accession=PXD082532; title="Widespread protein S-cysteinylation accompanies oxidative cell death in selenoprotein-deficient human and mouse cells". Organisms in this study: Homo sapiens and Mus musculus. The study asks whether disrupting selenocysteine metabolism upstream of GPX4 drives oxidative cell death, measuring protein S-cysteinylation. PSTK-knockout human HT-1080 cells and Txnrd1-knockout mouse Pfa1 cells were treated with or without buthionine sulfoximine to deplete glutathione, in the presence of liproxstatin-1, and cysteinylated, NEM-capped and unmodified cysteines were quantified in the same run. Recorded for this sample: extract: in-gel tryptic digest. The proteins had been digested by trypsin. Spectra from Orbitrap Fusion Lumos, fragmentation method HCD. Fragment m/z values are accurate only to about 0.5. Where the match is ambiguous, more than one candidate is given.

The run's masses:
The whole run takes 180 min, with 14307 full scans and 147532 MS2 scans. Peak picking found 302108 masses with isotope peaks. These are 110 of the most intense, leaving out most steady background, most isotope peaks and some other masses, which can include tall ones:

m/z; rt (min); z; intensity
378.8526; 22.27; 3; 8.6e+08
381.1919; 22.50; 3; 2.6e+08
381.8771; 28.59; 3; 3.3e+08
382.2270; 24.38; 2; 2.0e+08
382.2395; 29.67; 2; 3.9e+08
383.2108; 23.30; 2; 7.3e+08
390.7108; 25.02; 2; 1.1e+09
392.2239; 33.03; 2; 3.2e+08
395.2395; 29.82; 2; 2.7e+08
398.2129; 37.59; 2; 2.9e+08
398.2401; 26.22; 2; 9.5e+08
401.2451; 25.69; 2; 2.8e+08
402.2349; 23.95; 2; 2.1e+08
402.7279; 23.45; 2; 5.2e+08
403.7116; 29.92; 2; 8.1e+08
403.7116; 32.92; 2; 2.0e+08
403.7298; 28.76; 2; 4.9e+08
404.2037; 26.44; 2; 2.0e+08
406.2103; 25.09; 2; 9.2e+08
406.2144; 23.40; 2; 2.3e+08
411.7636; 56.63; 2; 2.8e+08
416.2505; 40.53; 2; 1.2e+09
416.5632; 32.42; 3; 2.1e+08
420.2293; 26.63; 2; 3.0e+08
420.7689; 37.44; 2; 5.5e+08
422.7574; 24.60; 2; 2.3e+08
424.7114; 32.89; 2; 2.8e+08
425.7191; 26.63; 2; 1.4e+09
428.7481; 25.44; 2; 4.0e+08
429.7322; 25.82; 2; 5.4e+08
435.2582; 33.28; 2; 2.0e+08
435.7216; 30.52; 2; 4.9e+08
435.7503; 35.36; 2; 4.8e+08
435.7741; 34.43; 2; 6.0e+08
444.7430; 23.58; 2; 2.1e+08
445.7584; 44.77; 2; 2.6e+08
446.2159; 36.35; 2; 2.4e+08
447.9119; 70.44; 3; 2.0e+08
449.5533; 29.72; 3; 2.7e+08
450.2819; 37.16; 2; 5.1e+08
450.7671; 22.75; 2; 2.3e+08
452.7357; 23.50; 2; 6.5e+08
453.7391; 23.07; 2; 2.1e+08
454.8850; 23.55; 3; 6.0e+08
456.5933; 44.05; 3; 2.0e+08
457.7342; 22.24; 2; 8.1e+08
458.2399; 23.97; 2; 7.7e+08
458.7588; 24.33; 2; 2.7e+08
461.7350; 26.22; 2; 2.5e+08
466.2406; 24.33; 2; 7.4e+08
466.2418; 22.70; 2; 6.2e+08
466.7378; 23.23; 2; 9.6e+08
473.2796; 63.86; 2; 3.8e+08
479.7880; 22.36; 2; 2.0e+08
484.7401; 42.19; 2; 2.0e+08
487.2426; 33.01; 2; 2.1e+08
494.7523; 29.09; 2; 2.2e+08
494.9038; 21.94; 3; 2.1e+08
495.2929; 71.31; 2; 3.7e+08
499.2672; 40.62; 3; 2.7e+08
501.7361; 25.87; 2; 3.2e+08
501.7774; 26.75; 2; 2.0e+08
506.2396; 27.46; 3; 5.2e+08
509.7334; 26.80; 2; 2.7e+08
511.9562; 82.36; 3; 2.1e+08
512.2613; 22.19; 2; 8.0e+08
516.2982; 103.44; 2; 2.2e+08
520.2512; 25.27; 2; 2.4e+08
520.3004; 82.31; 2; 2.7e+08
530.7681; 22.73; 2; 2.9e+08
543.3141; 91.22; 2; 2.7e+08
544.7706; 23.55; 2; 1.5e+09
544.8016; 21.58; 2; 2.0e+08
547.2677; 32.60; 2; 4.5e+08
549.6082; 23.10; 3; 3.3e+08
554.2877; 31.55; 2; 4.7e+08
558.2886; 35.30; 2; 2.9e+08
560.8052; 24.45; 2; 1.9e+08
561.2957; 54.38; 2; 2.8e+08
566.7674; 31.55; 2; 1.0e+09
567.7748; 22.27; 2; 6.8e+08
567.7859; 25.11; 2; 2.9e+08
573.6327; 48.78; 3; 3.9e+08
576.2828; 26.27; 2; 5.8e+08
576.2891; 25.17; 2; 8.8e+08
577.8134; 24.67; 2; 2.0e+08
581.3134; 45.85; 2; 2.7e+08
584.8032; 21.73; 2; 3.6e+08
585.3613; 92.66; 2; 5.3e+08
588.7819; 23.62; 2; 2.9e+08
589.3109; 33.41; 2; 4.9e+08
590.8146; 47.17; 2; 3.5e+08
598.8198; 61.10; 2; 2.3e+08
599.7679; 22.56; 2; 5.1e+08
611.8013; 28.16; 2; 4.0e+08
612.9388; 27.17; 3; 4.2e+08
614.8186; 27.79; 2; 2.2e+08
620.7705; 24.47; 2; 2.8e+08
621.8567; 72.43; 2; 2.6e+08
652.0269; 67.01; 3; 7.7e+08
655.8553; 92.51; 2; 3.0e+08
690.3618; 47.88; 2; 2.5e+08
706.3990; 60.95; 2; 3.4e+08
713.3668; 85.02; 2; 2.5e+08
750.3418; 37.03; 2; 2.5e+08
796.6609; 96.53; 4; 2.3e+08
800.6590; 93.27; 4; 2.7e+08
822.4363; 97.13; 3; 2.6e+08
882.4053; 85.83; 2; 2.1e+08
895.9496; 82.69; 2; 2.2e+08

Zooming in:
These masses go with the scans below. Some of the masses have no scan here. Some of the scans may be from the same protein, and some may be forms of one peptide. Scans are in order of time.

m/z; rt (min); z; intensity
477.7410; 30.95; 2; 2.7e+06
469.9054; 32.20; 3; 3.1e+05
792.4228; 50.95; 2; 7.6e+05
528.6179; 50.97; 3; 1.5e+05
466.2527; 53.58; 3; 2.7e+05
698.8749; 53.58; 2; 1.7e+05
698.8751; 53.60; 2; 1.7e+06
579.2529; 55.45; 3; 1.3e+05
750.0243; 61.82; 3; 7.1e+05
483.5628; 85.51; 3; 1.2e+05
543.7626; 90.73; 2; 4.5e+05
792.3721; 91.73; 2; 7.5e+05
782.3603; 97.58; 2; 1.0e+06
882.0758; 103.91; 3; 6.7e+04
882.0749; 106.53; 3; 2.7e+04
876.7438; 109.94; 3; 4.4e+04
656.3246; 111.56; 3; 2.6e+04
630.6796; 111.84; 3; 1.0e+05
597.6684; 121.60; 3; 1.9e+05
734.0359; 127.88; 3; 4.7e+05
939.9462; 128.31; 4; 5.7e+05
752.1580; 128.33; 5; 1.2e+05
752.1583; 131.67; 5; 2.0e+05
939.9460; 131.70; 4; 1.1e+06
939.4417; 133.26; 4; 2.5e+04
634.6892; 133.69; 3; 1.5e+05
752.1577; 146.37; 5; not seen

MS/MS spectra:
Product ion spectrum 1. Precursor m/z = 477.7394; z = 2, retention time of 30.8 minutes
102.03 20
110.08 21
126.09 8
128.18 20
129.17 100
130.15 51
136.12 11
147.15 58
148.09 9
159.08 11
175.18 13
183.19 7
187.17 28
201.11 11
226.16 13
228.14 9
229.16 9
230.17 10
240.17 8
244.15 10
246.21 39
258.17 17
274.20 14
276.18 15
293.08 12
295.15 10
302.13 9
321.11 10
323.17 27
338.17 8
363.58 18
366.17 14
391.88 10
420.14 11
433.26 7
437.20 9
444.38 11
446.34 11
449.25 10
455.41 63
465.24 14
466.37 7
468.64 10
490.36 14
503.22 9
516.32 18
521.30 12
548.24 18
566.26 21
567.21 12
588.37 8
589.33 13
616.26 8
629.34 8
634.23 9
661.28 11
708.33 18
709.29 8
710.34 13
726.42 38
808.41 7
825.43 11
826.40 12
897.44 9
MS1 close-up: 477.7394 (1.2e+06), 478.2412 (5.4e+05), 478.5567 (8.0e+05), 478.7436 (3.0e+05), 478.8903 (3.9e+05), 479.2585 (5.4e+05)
What each peak is: 110.08: Imm-H | 129.17: y1-18 | 147.15: y1 | 201.11: a1 | 258.17: y2-18 | 276.18: y2 | 338.17: a2 | 366.17: b2 | 437.20: a3 | 465.24: b3 | 468.64: p-18^2 | 490.36: y4 | 548.24: b4-18 | 566.26: b4 | 589.33: y5 | 661.28: b5-18 | 726.42: y6 | 808.41: b6
Shortlist:
  C(nem)HVTIEK | 99%
Source protein: E3 ubiquitin-protein ligase ARIH1 (ARIH1, Q9Y4X5, Homo sapiens)

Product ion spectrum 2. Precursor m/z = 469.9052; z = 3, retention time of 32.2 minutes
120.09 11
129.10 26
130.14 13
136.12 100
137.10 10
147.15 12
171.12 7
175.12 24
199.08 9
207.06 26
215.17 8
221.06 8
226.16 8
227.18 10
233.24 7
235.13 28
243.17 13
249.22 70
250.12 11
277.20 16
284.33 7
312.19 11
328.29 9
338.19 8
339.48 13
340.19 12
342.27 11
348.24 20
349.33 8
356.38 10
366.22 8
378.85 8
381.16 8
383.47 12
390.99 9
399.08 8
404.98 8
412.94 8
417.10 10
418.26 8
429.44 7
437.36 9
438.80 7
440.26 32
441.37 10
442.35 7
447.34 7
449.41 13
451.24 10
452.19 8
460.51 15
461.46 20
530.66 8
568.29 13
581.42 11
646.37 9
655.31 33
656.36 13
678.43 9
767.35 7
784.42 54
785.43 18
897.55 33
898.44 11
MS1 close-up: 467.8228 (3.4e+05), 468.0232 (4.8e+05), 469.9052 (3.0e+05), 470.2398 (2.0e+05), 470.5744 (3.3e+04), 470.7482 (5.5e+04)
What each peak is: 136.12: Imm-Y | 175.12: y1 | 249.22: a2 | 277.20: b2 | 312.19: y2 | 328.29: y6^2 | 348.24: b3 | 366.22: y3-17 | 440.26: y4 | 441.37: y4 iso1 | 449.41: y8^2 | 530.66: y9^2 | 568.29: y5 | 655.31: y6 | 656.36: y6 iso1 | 767.35: y7-17 | 784.42: y7 | 785.43: y7 iso1 | 897.55: y8 | 898.44: y8 iso1
Shortlist:
  YIAYIESQGAHR | 99%
Source protein: Lysine-specific demethylase 4A (KDM4A, O75164, Homo sapiens)

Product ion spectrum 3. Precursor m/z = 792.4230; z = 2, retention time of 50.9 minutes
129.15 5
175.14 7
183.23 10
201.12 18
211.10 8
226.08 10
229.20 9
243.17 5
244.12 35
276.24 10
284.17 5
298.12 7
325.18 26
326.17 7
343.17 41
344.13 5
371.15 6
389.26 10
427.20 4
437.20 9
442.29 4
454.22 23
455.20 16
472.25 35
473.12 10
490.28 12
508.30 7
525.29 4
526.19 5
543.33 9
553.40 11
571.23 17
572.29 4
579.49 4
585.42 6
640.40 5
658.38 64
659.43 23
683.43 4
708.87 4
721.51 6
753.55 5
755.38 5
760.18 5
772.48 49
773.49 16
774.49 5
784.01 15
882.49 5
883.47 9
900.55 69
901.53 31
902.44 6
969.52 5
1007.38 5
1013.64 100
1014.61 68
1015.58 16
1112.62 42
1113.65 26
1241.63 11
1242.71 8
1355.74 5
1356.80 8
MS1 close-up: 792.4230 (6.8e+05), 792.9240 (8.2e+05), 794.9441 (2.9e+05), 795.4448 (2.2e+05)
What each peak is: 175.14: y1 | 201.12: a2 | 211.10: b2-18 | 229.20: b2 | 276.24: y2 | 325.18: b3-18 | 343.17: b3 | 371.15: y3-18 | 389.26: y3 | 454.22: b4-18 | 472.25: b4 | 473.12: b4 iso1 | 490.28: y4 | 543.33: y5-18 or a5 | 553.40: b5-18 | 571.23: b5 | 572.29: b5 iso1 | 640.40: y6-18 | 658.38: y6 | 659.43: y6 iso1 | 755.38: y7-17 | 772.48: y7 | 773.49: y7 iso1 | 882.49: y8-18 | 883.47: y8-17 | 900.55: y8 | 901.53: y8 iso1 | 1013.64: y9 | 1014.61: y9 iso1 | 1112.62: y10 | 1113.65: y10 iso1 | 1241.63: y11 | 1242.71: y11 iso1 | 1355.74: y12
Shortlist:
  EVNEVIQNPATITR | 99%
Source protein: E3 ubiquitin-protein ligase ARIH1 (ARIH1, Q9Y4X5, Homo sapiens)

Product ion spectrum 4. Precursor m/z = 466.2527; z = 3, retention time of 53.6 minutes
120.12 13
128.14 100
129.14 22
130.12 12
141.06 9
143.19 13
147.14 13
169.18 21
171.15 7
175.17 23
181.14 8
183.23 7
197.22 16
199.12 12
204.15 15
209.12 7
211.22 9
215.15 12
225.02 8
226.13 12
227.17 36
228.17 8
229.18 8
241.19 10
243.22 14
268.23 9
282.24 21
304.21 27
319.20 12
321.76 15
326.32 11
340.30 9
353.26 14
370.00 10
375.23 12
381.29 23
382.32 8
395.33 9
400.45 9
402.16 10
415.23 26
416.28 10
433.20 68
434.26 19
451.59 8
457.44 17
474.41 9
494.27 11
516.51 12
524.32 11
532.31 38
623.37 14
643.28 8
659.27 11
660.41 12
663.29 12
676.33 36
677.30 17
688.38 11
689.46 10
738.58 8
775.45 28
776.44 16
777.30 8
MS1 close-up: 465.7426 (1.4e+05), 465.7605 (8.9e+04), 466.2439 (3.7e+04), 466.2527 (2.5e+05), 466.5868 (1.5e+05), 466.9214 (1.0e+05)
What each peak is: 169.18: a2 | 175.17: y1 | 197.22: b2 | 268.23: b3 | 304.21: y2 | 353.26: a4 | 381.29: b4 | 382.32: b4 iso1 | 415.23: y3-18 | 416.28: y3-18 iso1 | 433.20: y3 | 434.26: y3 iso1 | 494.27: b5 | 532.31: y4 | 623.37: b6 | 660.41: y5
Shortlist:
  VPALLENQVEER | 99%
Source protein: Serine/threonine-protein kinase RIO1 (RIOK1, Q9BRS2, Homo sapiens)

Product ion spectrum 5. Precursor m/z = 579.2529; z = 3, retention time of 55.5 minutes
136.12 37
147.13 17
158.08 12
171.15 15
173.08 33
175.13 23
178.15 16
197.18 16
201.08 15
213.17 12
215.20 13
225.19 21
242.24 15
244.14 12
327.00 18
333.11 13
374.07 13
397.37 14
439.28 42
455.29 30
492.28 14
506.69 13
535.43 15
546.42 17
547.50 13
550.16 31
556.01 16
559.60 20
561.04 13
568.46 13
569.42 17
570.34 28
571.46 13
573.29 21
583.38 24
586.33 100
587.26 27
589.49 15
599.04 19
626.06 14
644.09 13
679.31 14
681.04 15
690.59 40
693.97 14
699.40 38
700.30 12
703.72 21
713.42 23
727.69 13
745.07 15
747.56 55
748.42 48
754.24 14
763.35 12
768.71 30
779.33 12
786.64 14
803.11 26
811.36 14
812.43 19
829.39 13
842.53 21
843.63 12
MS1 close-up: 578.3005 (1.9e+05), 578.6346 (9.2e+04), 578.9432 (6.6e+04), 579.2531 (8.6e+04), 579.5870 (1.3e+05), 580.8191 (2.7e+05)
What each peak is: 136.12: Imm-Y | 175.13: y1 | 178.15: a1 | 225.19: b3^2 | 439.28: y3 | 455.29: b7^2 | 586.33: y4 | 587.26: y4 iso1 | 679.31: b5 | 699.40: y5 | 700.30: y5 iso1
Shortlist:
  (ac)-YKDDDDDQLFYTR | 90%
Source protein: Multifunctional procollagen lysine hydroxylase and glycosyltransferase LH3 (PLOD3, O60568, Homo sapiens)

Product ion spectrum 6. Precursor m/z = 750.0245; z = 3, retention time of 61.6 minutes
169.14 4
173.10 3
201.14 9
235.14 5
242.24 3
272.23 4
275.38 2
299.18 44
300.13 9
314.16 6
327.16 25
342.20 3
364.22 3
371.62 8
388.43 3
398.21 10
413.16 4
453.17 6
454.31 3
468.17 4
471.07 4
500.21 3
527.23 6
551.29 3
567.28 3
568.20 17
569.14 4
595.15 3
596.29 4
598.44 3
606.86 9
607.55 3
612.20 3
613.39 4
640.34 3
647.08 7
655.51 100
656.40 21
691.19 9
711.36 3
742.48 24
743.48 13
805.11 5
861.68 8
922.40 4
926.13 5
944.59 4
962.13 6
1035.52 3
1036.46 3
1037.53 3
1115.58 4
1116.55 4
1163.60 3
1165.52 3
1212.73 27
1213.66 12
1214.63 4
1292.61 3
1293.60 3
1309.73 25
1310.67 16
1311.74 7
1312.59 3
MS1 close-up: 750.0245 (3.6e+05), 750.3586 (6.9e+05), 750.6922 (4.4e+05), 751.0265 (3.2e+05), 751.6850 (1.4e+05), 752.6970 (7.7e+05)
What each peak is: 275.38: y2 | 299.18: a2 | 327.16: b2 | 371.62: y6^2 | 388.43: y3 | 398.21: b3 | 527.23: b4 | 567.28: b9^2 | 606.86: y11^2 | 640.34: b5 | 655.51: y12^2 | 691.19: y13^2 | 742.48: y6 | 743.48: y6 iso1 | 805.11: y14^2 | 861.68: y15^2 | 926.13: y16^2 | 944.59: y8 | 1115.58: y10 | 1212.73: y11 | 1213.66: y11 iso1 | 1309.73: y12 | 1310.67: y12 iso1
Shortlist:
  YYAELC(nem)APPGNSDPEQLKK | 99%
Source protein: Phosphopentomutase (PGM2, Q96G03, Homo sapiens)

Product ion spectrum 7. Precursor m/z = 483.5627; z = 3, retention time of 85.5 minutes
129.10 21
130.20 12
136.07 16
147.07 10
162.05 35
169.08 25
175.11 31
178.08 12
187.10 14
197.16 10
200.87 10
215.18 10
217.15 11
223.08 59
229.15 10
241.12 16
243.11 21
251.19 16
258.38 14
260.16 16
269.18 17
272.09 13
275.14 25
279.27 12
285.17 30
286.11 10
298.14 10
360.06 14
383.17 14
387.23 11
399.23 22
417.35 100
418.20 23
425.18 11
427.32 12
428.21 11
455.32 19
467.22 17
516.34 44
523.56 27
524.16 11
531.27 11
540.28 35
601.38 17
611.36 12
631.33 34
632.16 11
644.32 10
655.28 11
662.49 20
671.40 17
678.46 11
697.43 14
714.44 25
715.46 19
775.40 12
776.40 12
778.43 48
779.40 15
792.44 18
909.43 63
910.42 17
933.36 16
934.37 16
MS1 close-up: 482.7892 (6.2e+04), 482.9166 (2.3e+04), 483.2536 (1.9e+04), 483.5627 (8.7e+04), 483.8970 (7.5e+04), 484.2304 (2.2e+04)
What each peak is: 175.11: y1 | 285.17: y2-18 | 399.23: y4-18 | 417.35: y4 | 418.20: y4 iso1 | 455.32: y8^2 | 467.22: b7^2 | 516.34: y5 | 540.28: b4 | 631.33: y6 | 632.16: y6 iso1 | 671.40: b5 | 778.43: y7 | 779.40: y7 iso1 | 909.43: y8 | 910.42: y8 iso1 | 933.36: b7
Shortlist:
  (ac)-VNFHMFDVGGQR | 75%
Source protein: Guanine nucleotide-binding protein G(s) subunit alpha isoforms short (GNAS, P63092, Homo sapiens) (or a close relative), if the peptide is right

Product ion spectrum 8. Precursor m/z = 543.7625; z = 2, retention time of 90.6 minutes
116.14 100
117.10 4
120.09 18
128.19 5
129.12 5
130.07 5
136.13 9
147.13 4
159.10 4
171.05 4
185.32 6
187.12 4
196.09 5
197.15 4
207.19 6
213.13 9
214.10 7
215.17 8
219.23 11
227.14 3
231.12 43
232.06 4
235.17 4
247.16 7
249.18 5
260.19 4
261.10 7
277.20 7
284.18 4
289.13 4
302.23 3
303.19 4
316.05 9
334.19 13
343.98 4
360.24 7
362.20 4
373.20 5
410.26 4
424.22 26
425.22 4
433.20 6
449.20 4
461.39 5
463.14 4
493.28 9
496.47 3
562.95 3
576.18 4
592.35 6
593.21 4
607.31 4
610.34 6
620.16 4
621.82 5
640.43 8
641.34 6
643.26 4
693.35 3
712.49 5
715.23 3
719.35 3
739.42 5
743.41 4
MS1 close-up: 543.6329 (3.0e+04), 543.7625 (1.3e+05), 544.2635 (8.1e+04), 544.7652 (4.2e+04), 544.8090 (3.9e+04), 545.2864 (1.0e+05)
What each peak is: 116.14: y1 | 120.09: Imm-F | 213.13: y2-18 | 231.12: y2 | 249.18: a2 | 277.20: b2 | 424.22: b3 | 425.22: b3 iso1 | 592.35: b5-18 | 610.34: b5 | 739.42: b6-18
Shortlist:
  YIM(ox)VSFVDP | 99%
Source protein: Multifunctional procollagen lysine hydroxylase and glycosyltransferase LH3 (PLOD3, O60568, Homo sapiens)

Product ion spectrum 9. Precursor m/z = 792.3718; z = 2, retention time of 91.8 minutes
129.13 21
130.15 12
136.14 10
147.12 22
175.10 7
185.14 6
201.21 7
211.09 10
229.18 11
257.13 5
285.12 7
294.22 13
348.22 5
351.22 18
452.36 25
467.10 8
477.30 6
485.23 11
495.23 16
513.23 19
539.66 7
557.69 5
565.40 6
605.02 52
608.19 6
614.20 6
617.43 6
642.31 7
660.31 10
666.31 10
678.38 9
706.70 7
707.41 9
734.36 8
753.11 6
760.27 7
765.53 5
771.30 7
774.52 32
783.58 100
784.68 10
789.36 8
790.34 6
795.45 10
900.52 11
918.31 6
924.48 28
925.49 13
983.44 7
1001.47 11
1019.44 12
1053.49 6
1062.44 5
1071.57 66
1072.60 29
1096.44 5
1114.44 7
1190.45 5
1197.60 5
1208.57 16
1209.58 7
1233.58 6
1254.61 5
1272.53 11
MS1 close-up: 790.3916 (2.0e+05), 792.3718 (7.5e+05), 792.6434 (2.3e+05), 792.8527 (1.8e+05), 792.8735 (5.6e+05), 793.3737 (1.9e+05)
What each peak is: 129.13: y1-18 | 147.12: y1 | 201.21: a2 | 211.09: b2-18 | 229.18: b2 | 294.22: y2 | 348.22: a3 | 351.22: y3 | 452.36: y4 | 485.23: a4 | 495.23: b4-18 | 513.23: b4 | 565.40: y5 | 605.02: y10^2 | 642.31: b5-18 | 660.31: b5 | 666.31: y6 | 678.38: y11^2 | 771.30: b6-18 | 783.58: p-18^2 | 789.36: b6 | 795.45: y7 | 900.52: b7-18 | 918.31: b7 | 924.48: y8 | 925.49: y8 iso1 | 1001.47: b8-18 | 1019.44: b8 | 1053.49: y9-18 | 1071.57: y9 | 1072.60: y9 iso1 | 1114.44: b9-18 | 1208.57: y10 | 1209.58: y10 iso1 | 1233.58: b10 | 1272.53: b11-18
Shortlist:
  (ac)-EGFHFEETLTGFK | 70%
Source protein: Phosphopentomutase (PGM2, Q96G03, Homo sapiens), if the peptide is right

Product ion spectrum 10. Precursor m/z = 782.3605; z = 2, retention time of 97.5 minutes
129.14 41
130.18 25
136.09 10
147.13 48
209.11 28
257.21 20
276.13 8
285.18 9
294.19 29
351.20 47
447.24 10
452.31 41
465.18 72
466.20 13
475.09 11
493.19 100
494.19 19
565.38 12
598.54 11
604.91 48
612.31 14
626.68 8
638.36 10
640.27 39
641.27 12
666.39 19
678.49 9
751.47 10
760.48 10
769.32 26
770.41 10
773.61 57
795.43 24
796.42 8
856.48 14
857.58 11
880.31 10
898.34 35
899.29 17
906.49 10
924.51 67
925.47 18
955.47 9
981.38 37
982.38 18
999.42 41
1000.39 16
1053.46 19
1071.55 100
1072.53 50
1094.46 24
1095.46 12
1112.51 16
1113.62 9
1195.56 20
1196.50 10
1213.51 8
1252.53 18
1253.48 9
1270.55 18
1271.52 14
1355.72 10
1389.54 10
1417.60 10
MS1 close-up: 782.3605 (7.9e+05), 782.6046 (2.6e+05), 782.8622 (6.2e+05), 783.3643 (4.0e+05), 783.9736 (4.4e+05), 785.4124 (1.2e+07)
What each peak is: 129.14: y1-18 | 147.13: y1 | 209.11: b2 | 276.13: y2-18 | 294.19: y2 | 351.20: y3 | 452.31: y4 | 465.18: a4 | 475.09: b4-18 | 493.19: b4 | 494.19: b4 iso1 | 565.38: y5 | 604.91: y10^2 | 612.31: a5 | 640.27: b5 | 641.27: b5 iso1 | 666.39: y6 | 678.49: y11^2 | 769.32: b6 | 770.41: b6 iso1 | 773.61: p-18^2 | 795.43: y7 | 796.42: y7 iso1 | 880.31: b7-18 | 898.34: b7 | 899.29: b7 iso1 | 906.49: y8-18 | 924.51: y8 | 925.47: y8 iso1 | 981.38: b8-18 | 982.38: b8-18 iso1 | 999.42: b8 | 1000.39: b8 iso1 | 1071.55: y9 | 1072.53: y9 iso1 | 1094.46: b9-18 | 1095.46: b9-18 iso1 | 1112.51: b9 | 1113.62: b9 iso1 | 1195.56: b10-18 | 1196.50: b10-18 iso1 | 1213.51: b10 | 1252.53: b11-18 | 1253.48: b11-18 iso1 | 1270.55: b11 | 1271.52: b11 iso1 | 1355.72: y11 | 1417.60: b12
Shortlist:
  EGFHFEETLTGFK, carrying a sodium ion in place of a proton (+21.982 Da) at an undetermined site | 90%
Source protein: Phosphopentomutase (PGM2, Q96G03, Homo sapiens)

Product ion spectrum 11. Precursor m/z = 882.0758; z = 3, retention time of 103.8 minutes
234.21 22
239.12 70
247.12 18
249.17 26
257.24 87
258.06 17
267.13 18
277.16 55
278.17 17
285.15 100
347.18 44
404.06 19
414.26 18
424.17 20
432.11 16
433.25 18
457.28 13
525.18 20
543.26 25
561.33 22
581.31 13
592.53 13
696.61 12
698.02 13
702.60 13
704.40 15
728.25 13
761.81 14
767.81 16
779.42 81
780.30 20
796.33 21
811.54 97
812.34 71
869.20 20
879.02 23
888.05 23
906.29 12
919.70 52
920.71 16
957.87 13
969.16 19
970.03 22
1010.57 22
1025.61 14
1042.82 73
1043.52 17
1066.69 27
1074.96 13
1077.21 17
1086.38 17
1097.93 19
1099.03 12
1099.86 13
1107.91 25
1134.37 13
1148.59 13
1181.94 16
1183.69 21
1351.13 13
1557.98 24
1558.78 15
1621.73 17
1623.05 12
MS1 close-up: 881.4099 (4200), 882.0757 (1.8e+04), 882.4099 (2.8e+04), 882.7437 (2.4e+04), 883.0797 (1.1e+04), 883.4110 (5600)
What each peak is: 234.21: y2 | 257.24: a2 | 267.13: b2-18 | 285.15: b2 | 347.18: y3 | 414.26: b3-18 | 432.11: b3 | 543.26: b4-18 | 561.33: b4 | 581.31: y5 | 696.61: y6 | 702.60: b12-18^2 | 779.42: a6 or b13^2 | 811.54: y14^2 | 869.20: y15^2 | 919.70: y16^2 | 969.16: y17^2 | 1042.82: y18^2 | 1086.38: y9 | 1621.73: y14
Shortlist:
  (ac)-ELFEFVTDPSITHENM(ox)DAYLSK | 70%
Source protein: Serine/threonine-protein kinase RIO1 (RIOK1, Q9BRS2, Homo sapiens), if the peptide is right

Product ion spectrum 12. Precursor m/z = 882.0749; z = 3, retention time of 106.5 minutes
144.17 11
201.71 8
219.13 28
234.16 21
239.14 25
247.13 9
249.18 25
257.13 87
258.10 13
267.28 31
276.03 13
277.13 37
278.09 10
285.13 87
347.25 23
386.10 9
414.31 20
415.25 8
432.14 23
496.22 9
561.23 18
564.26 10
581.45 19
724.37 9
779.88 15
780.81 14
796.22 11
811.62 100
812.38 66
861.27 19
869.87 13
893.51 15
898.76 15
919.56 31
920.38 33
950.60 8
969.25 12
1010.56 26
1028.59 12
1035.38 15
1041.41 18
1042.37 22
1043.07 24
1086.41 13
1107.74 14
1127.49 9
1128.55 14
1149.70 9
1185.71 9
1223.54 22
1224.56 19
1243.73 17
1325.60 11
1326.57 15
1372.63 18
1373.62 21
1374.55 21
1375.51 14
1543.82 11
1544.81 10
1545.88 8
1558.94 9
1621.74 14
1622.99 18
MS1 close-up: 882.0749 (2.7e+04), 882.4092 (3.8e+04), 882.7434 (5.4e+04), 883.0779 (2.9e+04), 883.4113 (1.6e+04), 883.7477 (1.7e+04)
What each peak is: 144.17: a1 | 234.16: y2 | 257.13: a2 | 285.13: b2 | 347.25: y3 | 432.14: b3 | 561.23: b4 | 581.45: y5 | 779.88: b13^2 | 811.62: y14^2 | 919.56: y16^2 | 969.25: y17^2 | 1042.37: y18^2 | 1086.41: y9 | 1149.70: b19^2 | 1223.54: y10 | 1224.56: y10 iso1 | 1621.74: y14
Shortlist:
  (ac)-ELFEFVTDPSITHENM(ox)DAYLSK | 80%
Source protein: Serine/threonine-protein kinase RIO1 (RIOK1, Q9BRS2, Homo sapiens), if the peptide is right

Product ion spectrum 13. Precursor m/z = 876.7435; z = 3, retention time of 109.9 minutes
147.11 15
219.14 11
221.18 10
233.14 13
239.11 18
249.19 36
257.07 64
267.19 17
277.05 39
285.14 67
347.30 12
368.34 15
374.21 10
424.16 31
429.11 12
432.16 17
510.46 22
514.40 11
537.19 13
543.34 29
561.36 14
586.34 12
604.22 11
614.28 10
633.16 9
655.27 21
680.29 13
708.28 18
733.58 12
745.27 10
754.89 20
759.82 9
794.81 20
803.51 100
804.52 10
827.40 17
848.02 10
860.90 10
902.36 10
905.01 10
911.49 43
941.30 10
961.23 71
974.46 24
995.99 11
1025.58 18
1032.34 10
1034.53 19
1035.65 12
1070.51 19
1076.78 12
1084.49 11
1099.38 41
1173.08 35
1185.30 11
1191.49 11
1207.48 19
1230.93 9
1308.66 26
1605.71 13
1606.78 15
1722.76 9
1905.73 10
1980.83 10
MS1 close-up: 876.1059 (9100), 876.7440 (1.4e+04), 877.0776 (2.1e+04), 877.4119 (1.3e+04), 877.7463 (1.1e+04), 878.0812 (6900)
What each peak is: 147.11: y1 | 257.07: a2 | 267.19: b2-18 | 285.14: b2 | 347.30: y3 | 432.16: b3 | 510.46: y4 | 543.34: b4-18 | 561.36: b4 | 604.22: y10^2 or b10^2 | 655.27: y11^2 | 680.29: a5 | 708.28: b5 | 754.89: y13^2 | 803.51: y14^2 | 827.40: y7 | 860.90: y15^2 | 911.49: y16^2 | 941.30: y8 | 961.23: y17^2 | 1025.58: y18-18^2 | 1034.53: y18^2 | 1070.51: y9 | 1099.38: y19^2 | 1207.48: y10 or b10 | 1308.66: y11 | 1605.71: y14 | 1606.78: y14 iso1
Shortlist:
  (ac)-ELFEFVTDPSITHENMDAYLSK | 80%
Source protein: Serine/threonine-protein kinase RIO1 (RIOK1, Q9BRS2, Homo sapiens), if the peptide is right

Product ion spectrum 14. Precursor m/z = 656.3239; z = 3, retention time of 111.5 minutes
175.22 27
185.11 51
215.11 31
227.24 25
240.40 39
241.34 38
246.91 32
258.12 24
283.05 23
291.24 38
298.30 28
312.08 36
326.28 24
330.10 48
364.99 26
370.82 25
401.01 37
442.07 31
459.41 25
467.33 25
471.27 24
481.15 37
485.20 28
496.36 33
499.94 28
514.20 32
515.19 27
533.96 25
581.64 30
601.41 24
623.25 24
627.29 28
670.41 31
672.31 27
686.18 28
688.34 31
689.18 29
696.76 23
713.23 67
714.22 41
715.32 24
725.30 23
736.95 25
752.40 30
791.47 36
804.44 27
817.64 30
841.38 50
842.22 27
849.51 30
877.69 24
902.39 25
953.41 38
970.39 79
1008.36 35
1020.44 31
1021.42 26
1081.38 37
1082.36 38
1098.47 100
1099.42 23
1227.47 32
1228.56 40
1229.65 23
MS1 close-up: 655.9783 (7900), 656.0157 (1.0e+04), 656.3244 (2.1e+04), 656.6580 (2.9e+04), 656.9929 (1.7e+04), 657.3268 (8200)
What each peak is: 175.22: y1 | 185.11: b2 | 298.30: b3 | 370.82: b7^2 | 485.20: y3 | 514.20: b5 | 627.29: b6 | 713.23: y4 | 714.22: y4 iso1 | 841.38: y5 | 842.22: y5 iso1 | 970.39: y6 | 1098.47: y7 | 1099.42: y7 iso1 | 1227.47: y8
Shortlist:
  LALTDILEQEQC(nem)FYR | 99%
Source protein: Transcription initiation factor TFIID subunit 2 (TAF2, Q6P1X5, Homo sapiens)

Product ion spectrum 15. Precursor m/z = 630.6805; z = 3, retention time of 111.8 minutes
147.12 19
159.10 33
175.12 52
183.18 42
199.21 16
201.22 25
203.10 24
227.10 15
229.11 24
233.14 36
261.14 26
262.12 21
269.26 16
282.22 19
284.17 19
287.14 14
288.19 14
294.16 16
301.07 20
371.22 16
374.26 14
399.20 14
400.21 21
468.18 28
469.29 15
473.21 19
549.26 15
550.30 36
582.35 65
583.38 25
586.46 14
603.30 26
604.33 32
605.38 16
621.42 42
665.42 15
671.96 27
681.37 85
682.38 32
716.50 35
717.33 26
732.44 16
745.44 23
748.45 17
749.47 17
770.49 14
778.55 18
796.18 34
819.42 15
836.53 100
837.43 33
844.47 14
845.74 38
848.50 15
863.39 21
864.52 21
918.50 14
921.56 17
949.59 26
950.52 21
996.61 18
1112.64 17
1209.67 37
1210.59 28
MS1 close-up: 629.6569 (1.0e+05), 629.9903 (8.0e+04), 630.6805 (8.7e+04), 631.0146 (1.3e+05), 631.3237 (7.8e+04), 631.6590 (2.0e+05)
What each peak is: 159.10: Imm-W | 175.12: y1 | 183.18: b2 | 282.22: b3 | 288.19: y2 | 468.18: b4 | 550.30: y4 | 582.35: b5 | 583.38: b5 iso1 | 604.33: y5-17 | 621.42: y5 | 681.37: b6 | 682.38: b6 iso1 | 732.44: y6-17 | 749.47: y6 | 778.55: b7 | 819.42: y7-17 | 836.53: y7 | 837.43: y7 iso1 | 949.59: y8 | 1112.64: y9 | 1209.67: y10 | 1210.59: y10 iso1
Shortlist:
  (+26)-VGVWNVPYISQAYVIR | 90%
Source protein: Multifunctional procollagen lysine hydroxylase and glycosyltransferase LH3 (PLOD3, O60568, Homo sapiens)

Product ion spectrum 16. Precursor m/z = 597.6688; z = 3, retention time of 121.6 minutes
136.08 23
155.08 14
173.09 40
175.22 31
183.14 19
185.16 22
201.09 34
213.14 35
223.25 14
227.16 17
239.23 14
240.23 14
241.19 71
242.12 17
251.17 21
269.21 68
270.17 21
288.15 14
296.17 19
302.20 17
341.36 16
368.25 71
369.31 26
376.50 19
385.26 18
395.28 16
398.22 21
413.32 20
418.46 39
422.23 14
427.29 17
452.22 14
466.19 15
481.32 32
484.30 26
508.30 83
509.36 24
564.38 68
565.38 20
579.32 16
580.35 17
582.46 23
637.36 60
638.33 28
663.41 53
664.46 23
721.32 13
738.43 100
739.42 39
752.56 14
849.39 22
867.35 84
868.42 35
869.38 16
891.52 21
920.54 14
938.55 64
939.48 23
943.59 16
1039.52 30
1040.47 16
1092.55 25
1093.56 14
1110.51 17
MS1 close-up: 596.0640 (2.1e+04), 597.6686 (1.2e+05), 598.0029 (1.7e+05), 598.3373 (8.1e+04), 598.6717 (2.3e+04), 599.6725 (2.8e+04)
What each peak is: 136.08: Imm-Y | 175.22: y1 | 241.19: a2 | 251.17: b2-18 | 269.21: b2 | 288.15: y2 | 368.25: b3 | 418.46: b8-18^2 | 427.29: b8^2 | 481.32: b4 | 508.30: y4 | 509.36: y4 iso1 | 564.38: b5-18 | 565.38: b5-18 iso1 | 582.46: b5 | 637.36: y5 | 638.33: y5 iso1 | 738.43: y6 | 739.42: y6 iso1 | 752.56: b7 or b14^2 | 849.39: y7-18 | 867.35: y7 | 868.42: y7 iso1 | 938.55: y8 | 939.48: y8 iso1 | 1039.52: y9 | 1040.47: y9 iso1 | 1092.55: y10-18 | 1093.56: y10-18 iso1 | 1110.51: y10
Shortlist:
  (ac)-LLVITVATAETEGYLR | 70%
Source protein: Multifunctional procollagen lysine hydroxylase and glycosyltransferase LH3 (PLOD3, O60568, Homo sapiens), if the peptide is right

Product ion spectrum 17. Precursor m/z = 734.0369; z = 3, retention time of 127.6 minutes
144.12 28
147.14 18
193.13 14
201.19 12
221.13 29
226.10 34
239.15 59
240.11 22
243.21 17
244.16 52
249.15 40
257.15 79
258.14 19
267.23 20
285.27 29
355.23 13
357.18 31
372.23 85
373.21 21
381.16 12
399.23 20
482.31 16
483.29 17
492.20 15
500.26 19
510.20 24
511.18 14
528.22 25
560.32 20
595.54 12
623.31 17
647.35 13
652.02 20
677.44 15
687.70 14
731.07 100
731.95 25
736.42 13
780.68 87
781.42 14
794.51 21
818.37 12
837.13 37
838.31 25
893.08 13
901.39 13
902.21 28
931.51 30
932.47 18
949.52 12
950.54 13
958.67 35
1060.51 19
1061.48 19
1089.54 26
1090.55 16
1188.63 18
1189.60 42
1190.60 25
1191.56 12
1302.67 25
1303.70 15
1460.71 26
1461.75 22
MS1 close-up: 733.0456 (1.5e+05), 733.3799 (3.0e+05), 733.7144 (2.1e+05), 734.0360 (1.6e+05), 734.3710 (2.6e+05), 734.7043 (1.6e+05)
What each peak is: 144.12: a1 | 147.14: y1 | 257.15: a2 or y2-18 | 267.23: b2-18 | 285.27: b2 | 355.23: y3-17 | 372.23: y3 | 373.21: y3 iso1 | 381.16: b3-18 | 399.23: b3 | 482.31: y4-18 | 483.29: y4-17 | 500.26: y4 | 510.20: b4-18 | 528.22: b4 | 595.54: y9^2 | 623.31: b5-18 | 647.35: y5 | 652.02: y10^2 | 687.70: y11^2 | 731.07: y12^2 | 780.68: y13^2 | 794.51: y6 | 837.13: y14^2 | 901.39: y15^2 | 931.51: y7 | 932.47: y7 iso1 | 949.52: y16-18^2 | 958.67: y16^2 | 1060.51: y8 | 1189.60: y9 | 1190.60: y9 iso1 | 1302.67: y10 | 1303.70: y10 iso1 | 1460.71: y12 | 1461.75: y12 iso1
Shortlist:
  (ac)-ELNELVSAIEEHFFQPQK | 30%
Source protein: Phosphopentomutase (PGM2, Q96G03, Homo sapiens), if the peptide is right

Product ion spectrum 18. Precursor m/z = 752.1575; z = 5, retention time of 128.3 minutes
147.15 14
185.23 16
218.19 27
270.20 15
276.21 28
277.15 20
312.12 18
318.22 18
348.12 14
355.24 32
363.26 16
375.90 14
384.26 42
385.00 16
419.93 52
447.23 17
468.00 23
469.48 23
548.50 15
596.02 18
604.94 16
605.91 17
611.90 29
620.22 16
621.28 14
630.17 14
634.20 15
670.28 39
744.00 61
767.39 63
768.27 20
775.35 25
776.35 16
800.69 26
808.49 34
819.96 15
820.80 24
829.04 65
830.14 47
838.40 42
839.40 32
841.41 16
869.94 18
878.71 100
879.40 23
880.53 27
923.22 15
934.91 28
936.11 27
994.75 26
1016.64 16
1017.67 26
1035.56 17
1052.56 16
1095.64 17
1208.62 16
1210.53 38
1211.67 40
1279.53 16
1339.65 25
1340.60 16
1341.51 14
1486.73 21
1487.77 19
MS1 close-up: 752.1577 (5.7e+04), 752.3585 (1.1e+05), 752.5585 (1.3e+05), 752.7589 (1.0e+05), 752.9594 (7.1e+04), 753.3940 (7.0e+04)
What each peak is: 147.15: y1 | 218.19: y2 | 270.20: y5^2 | 276.21: b2 | 355.24: y3 | 363.26: b3 | 384.26: y6^2 or b7^2 | 419.93: b8^2 | 548.50: y9^2 | 604.94: b11^2 | 605.91: y10^2 | 620.22: b6 | 670.28: y11^2 | 744.00: y12^2 | 767.39: y6 or b7 | 800.69: y13^2 | 829.04: y14^2 | 838.40: b8 | 878.71: y15^2 | 880.53: y7 | 934.91: b16-18^2 or y16^2 | 1016.64: y17^2 | 1095.64: y9 | 1208.62: b11 | 1210.53: y10 | 1279.53: b12 | 1339.65: y11 | 1340.60: y11 iso1 | 1486.73: y12 | 1487.77: y12 iso1
Shortlist:
  FQSSAVM(ox)ALQEAC(nem)ESYLVGLFEDTNLC(nem)AIHAK selected as M+2 | 99%
Source protein: Histone H3 (H3f4, A0A8I4SYN6, Mus musculus)

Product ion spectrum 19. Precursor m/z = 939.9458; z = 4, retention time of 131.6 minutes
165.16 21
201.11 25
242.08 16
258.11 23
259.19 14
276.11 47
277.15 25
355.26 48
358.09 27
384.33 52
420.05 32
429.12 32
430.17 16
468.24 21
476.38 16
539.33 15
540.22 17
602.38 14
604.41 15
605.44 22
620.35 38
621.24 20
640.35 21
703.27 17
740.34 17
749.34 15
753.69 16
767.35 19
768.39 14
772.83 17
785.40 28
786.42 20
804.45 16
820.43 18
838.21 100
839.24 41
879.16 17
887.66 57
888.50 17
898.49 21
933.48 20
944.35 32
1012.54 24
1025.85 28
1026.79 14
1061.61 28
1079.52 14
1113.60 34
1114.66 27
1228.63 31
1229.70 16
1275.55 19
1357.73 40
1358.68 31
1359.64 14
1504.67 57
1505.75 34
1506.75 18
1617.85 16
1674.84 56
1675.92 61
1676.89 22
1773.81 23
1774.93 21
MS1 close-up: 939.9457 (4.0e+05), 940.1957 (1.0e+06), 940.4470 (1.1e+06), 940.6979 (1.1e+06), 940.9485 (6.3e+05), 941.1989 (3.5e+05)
What each peak is: 201.11: y2-17 | 258.11: b2-18 | 276.11: b2 | 355.26: y3 | 384.33: y6^2 or b7^2 | 468.24: y4 | 476.38: b9^2 | 539.33: y5 | 602.38: b6-18 | 620.35: b6 | 621.24: b6 iso1 | 640.35: b12^2 | 749.34: b7-18 or y6-18 | 767.35: y6 or b7 | 838.21: b8 | 839.24: b8 iso1 | 933.48: b9-18 | 944.35: b16^2 | 1061.61: b10-18 | 1079.52: b10 | 1617.85: y27^2
Shortlist:
  FQSSAVM(ox)ALQEAC(nem)ESYLVGLFEDTNLC(nem)AIHAK selected as M+2 | 85%
Source protein: Histone H3 (H3f4, A0A8I4SYN6, Mus musculus)

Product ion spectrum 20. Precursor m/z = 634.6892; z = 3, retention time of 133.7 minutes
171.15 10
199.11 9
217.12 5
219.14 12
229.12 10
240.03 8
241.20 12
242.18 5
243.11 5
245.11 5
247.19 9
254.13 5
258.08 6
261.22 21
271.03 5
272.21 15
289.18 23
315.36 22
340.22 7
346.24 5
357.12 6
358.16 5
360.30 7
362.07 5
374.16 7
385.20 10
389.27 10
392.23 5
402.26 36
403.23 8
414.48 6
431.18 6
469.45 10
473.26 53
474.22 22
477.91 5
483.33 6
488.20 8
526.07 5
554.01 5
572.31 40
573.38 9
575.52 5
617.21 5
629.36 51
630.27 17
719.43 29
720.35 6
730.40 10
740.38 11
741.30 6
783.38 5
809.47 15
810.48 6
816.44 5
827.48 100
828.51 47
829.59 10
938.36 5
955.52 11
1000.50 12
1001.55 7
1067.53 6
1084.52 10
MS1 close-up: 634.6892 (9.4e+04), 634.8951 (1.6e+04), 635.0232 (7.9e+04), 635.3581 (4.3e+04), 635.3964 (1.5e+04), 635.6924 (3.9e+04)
What each peak is: 254.13: y2-18 | 261.22: a2 | 272.21: y2 | 289.18: b2 | 315.36: y5^2 | 374.16: a3 | 385.20: y3 | 402.26: b3 | 403.23: b3 iso1 | 469.45: y8-18^2 | 473.26: b4 | 572.31: b5 | 573.38: b5 iso1 | 629.36: y5 | 630.27: y5 iso1 | 719.43: b6 | 720.35: b6 iso1 | 730.40: y6 | 809.47: y7-18 | 827.48: y7 | 828.51: y7 iso1 | 955.52: y8 | 1067.53: y9-17 | 1084.52: y9
Shortlist:
  (ac)-VFLAVFVEQPTPFLPR | 90%
Source protein: Multifunctional procollagen lysine hydroxylase and glycosyltransferase LH3 (PLOD3, O60568, Homo sapiens)

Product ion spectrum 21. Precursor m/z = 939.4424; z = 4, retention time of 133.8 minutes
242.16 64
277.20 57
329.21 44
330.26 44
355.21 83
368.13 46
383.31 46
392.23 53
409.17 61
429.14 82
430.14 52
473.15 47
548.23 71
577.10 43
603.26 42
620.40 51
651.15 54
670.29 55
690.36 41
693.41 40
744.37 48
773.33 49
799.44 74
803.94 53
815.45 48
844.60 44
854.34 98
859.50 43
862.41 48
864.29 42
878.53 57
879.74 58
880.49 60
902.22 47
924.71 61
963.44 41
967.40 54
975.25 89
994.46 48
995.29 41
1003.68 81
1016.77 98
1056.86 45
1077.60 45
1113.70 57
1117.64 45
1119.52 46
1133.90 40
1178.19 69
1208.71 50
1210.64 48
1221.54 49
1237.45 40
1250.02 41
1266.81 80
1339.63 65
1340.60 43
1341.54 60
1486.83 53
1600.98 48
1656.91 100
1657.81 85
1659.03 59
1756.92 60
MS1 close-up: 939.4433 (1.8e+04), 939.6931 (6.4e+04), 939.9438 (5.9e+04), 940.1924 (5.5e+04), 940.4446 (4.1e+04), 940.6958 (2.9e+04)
What each peak is: 355.21: y3 | 620.40: b6 | 880.49: y7 | 994.46: y8 | 1016.77: y17^2 | 1208.71: b21^2 or b11 | 1210.64: y10 | 1339.63: y11 | 1340.60: y11 iso1 | 1486.83: y12 | 1656.91: y14 | 1657.81: y14 iso1
Shortlist:
  FQSSAVM(ox)ALQEAC(nem)ESYLVGLFEDTNLC(nem)AIHAK | 90%
Source protein: Histone H3 (H3f4, A0A8I4SYN6, Mus musculus)

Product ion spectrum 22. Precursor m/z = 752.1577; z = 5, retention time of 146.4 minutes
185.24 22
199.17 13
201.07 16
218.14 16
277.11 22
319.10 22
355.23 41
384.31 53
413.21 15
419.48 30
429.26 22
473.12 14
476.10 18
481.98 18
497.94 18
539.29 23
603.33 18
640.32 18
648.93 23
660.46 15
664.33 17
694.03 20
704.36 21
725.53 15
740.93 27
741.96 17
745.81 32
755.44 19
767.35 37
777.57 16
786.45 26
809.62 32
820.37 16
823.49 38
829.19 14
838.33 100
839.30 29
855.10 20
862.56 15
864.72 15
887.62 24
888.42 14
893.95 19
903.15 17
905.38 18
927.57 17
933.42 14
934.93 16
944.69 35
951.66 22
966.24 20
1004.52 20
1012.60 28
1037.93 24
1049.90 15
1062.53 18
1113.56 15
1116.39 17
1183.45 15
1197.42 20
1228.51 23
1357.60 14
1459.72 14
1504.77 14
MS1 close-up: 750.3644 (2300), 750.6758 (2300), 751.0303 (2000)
What each peak is: 201.07: y2-17 | 218.14: y2 | 355.23: y3 | 384.31: y6^2 or b7^2 | 497.94: y8^2 | 539.29: y5 | 603.33: b6-17 | 767.35: y6 or b7 | 829.19: y14^2 | 838.33: b8 | 839.30: b8 iso1 | 933.42: b9-18 | 934.93: y16^2 or b16-18^2 | 1049.90: b18^2 | 1062.53: b10-17
Shortlist:
  FQSSAVM(ox)ALQEAC(nem)ESYLVGLFEDTNLC(nem)AIHAK selected as M+2 | 90%
Source protein: Histone H3 (H3f4, A0A8I4SYN6, Mus musculus)

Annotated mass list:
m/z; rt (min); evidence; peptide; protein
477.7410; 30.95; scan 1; C(nem)HVTIEK; ARIH1
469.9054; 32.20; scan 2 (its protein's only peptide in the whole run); YIAYIESQGAHR; KDM4A (rests on one peptide)
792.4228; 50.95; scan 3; EVNEVIQNPATITR; ARIH1
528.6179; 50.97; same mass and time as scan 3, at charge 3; EVNEVIQNPATITR; ARIH1
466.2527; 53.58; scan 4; VPALLENQVEER; RIOK1
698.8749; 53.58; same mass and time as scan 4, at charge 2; VPALLENQVEER; RIOK1
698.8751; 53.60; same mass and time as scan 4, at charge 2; VPALLENQVEER; RIOK1
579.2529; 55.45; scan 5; (ac)-YKDDDDDQLFYTR; PLOD3
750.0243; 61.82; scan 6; YYAELC(nem)APPGNSDPEQLKK; PGM2
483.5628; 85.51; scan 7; (ac)-VNFHMFDVGGQR (uncertain); GNAS (or a close relative), if the peptide is right
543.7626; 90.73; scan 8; YIM(ox)VSFVDP; PLOD3
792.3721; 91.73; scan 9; (ac)-EGFHFEETLTGFK (uncertain); PGM2, if the peptide is right
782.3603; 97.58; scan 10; EGFHFEETLTGFK with a sodium ion in place of a proton (+21.982 Da) (unlocalised); PGM2
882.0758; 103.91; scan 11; (ac)-ELFEFVTDPSITHENM(ox)DAYLSK (uncertain); RIOK1, if the peptide is right
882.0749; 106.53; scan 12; (ac)-ELFEFVTDPSITHENM(ox)DAYLSK (uncertain); RIOK1, if the peptide is right
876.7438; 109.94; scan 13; (ac)-ELFEFVTDPSITHENMDAYLSK (uncertain); RIOK1, if the peptide is right
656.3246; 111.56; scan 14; LALTDILEQEQC(nem)FYR; TAF2
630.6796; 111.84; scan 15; (+26)-VGVWNVPYISQAYVIR; PLOD3
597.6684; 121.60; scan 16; (ac)-LLVITVATAETEGYLR (uncertain); PLOD3, if the peptide is right
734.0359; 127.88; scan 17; (ac)-ELNELVSAIEEHFFQPQK (only a guess); PGM2, if the peptide is right
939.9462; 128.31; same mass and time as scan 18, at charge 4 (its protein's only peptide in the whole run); FQSSAVM(ox)ALQEAC(nem)ESYLVGLFEDTNLC(nem)AIHAK selected as M+2; H3f4 (rests on one peptide)
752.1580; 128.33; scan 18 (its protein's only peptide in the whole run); FQSSAVM(ox)ALQEAC(nem)ESYLVGLFEDTNLC(nem)AIHAK selected as M+2; H3f4 (rests on one peptide)
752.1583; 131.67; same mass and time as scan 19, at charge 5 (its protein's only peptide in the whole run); FQSSAVM(ox)ALQEAC(nem)ESYLVGLFEDTNLC(nem)AIHAK selected as M+2; H3f4 (rests on one peptide)
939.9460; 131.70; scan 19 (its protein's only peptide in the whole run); FQSSAVM(ox)ALQEAC(nem)ESYLVGLFEDTNLC(nem)AIHAK selected as M+2; H3f4 (rests on one peptide)
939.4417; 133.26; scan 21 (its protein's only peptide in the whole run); FQSSAVM(ox)ALQEAC(nem)ESYLVGLFEDTNLC(nem)AIHAK; H3f4 (rests on one peptide)
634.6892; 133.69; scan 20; (ac)-VFLAVFVEQPTPFLPR; PLOD3
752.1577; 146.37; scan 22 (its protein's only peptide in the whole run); FQSSAVM(ox)ALQEAC(nem)ESYLVGLFEDTNLC(nem)AIHAK selected as M+2; H3f4 (rests on one peptide)

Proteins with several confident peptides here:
- Scans 1 and 3: 2 peptides of E3 ubiquitin-protein ligase ARIH1 (ARIH1, Q9Y4X5, Homo sapiens). These scans cover residues 119-132 and 347-353 of its 557 residues.
- Scans 5, 8, 15 and 20: 4 peptides of Multifunctional procollagen lysine hydroxylase and glycosyltransferase LH3 (PLOD3, O60568, Homo sapiens). These scans cover residues 185-197, 298-313, 453-468 and 730-738 of its 738 residues. Scan 16 may belong here too.
- Scans 6 and 10: 2 peptides of Phosphopentomutase (PGM2, Q96G03, Homo sapiens). These scans cover residues 391-403 and 568-586 of its 612 residues. Scans 9 and 17 may belong here too.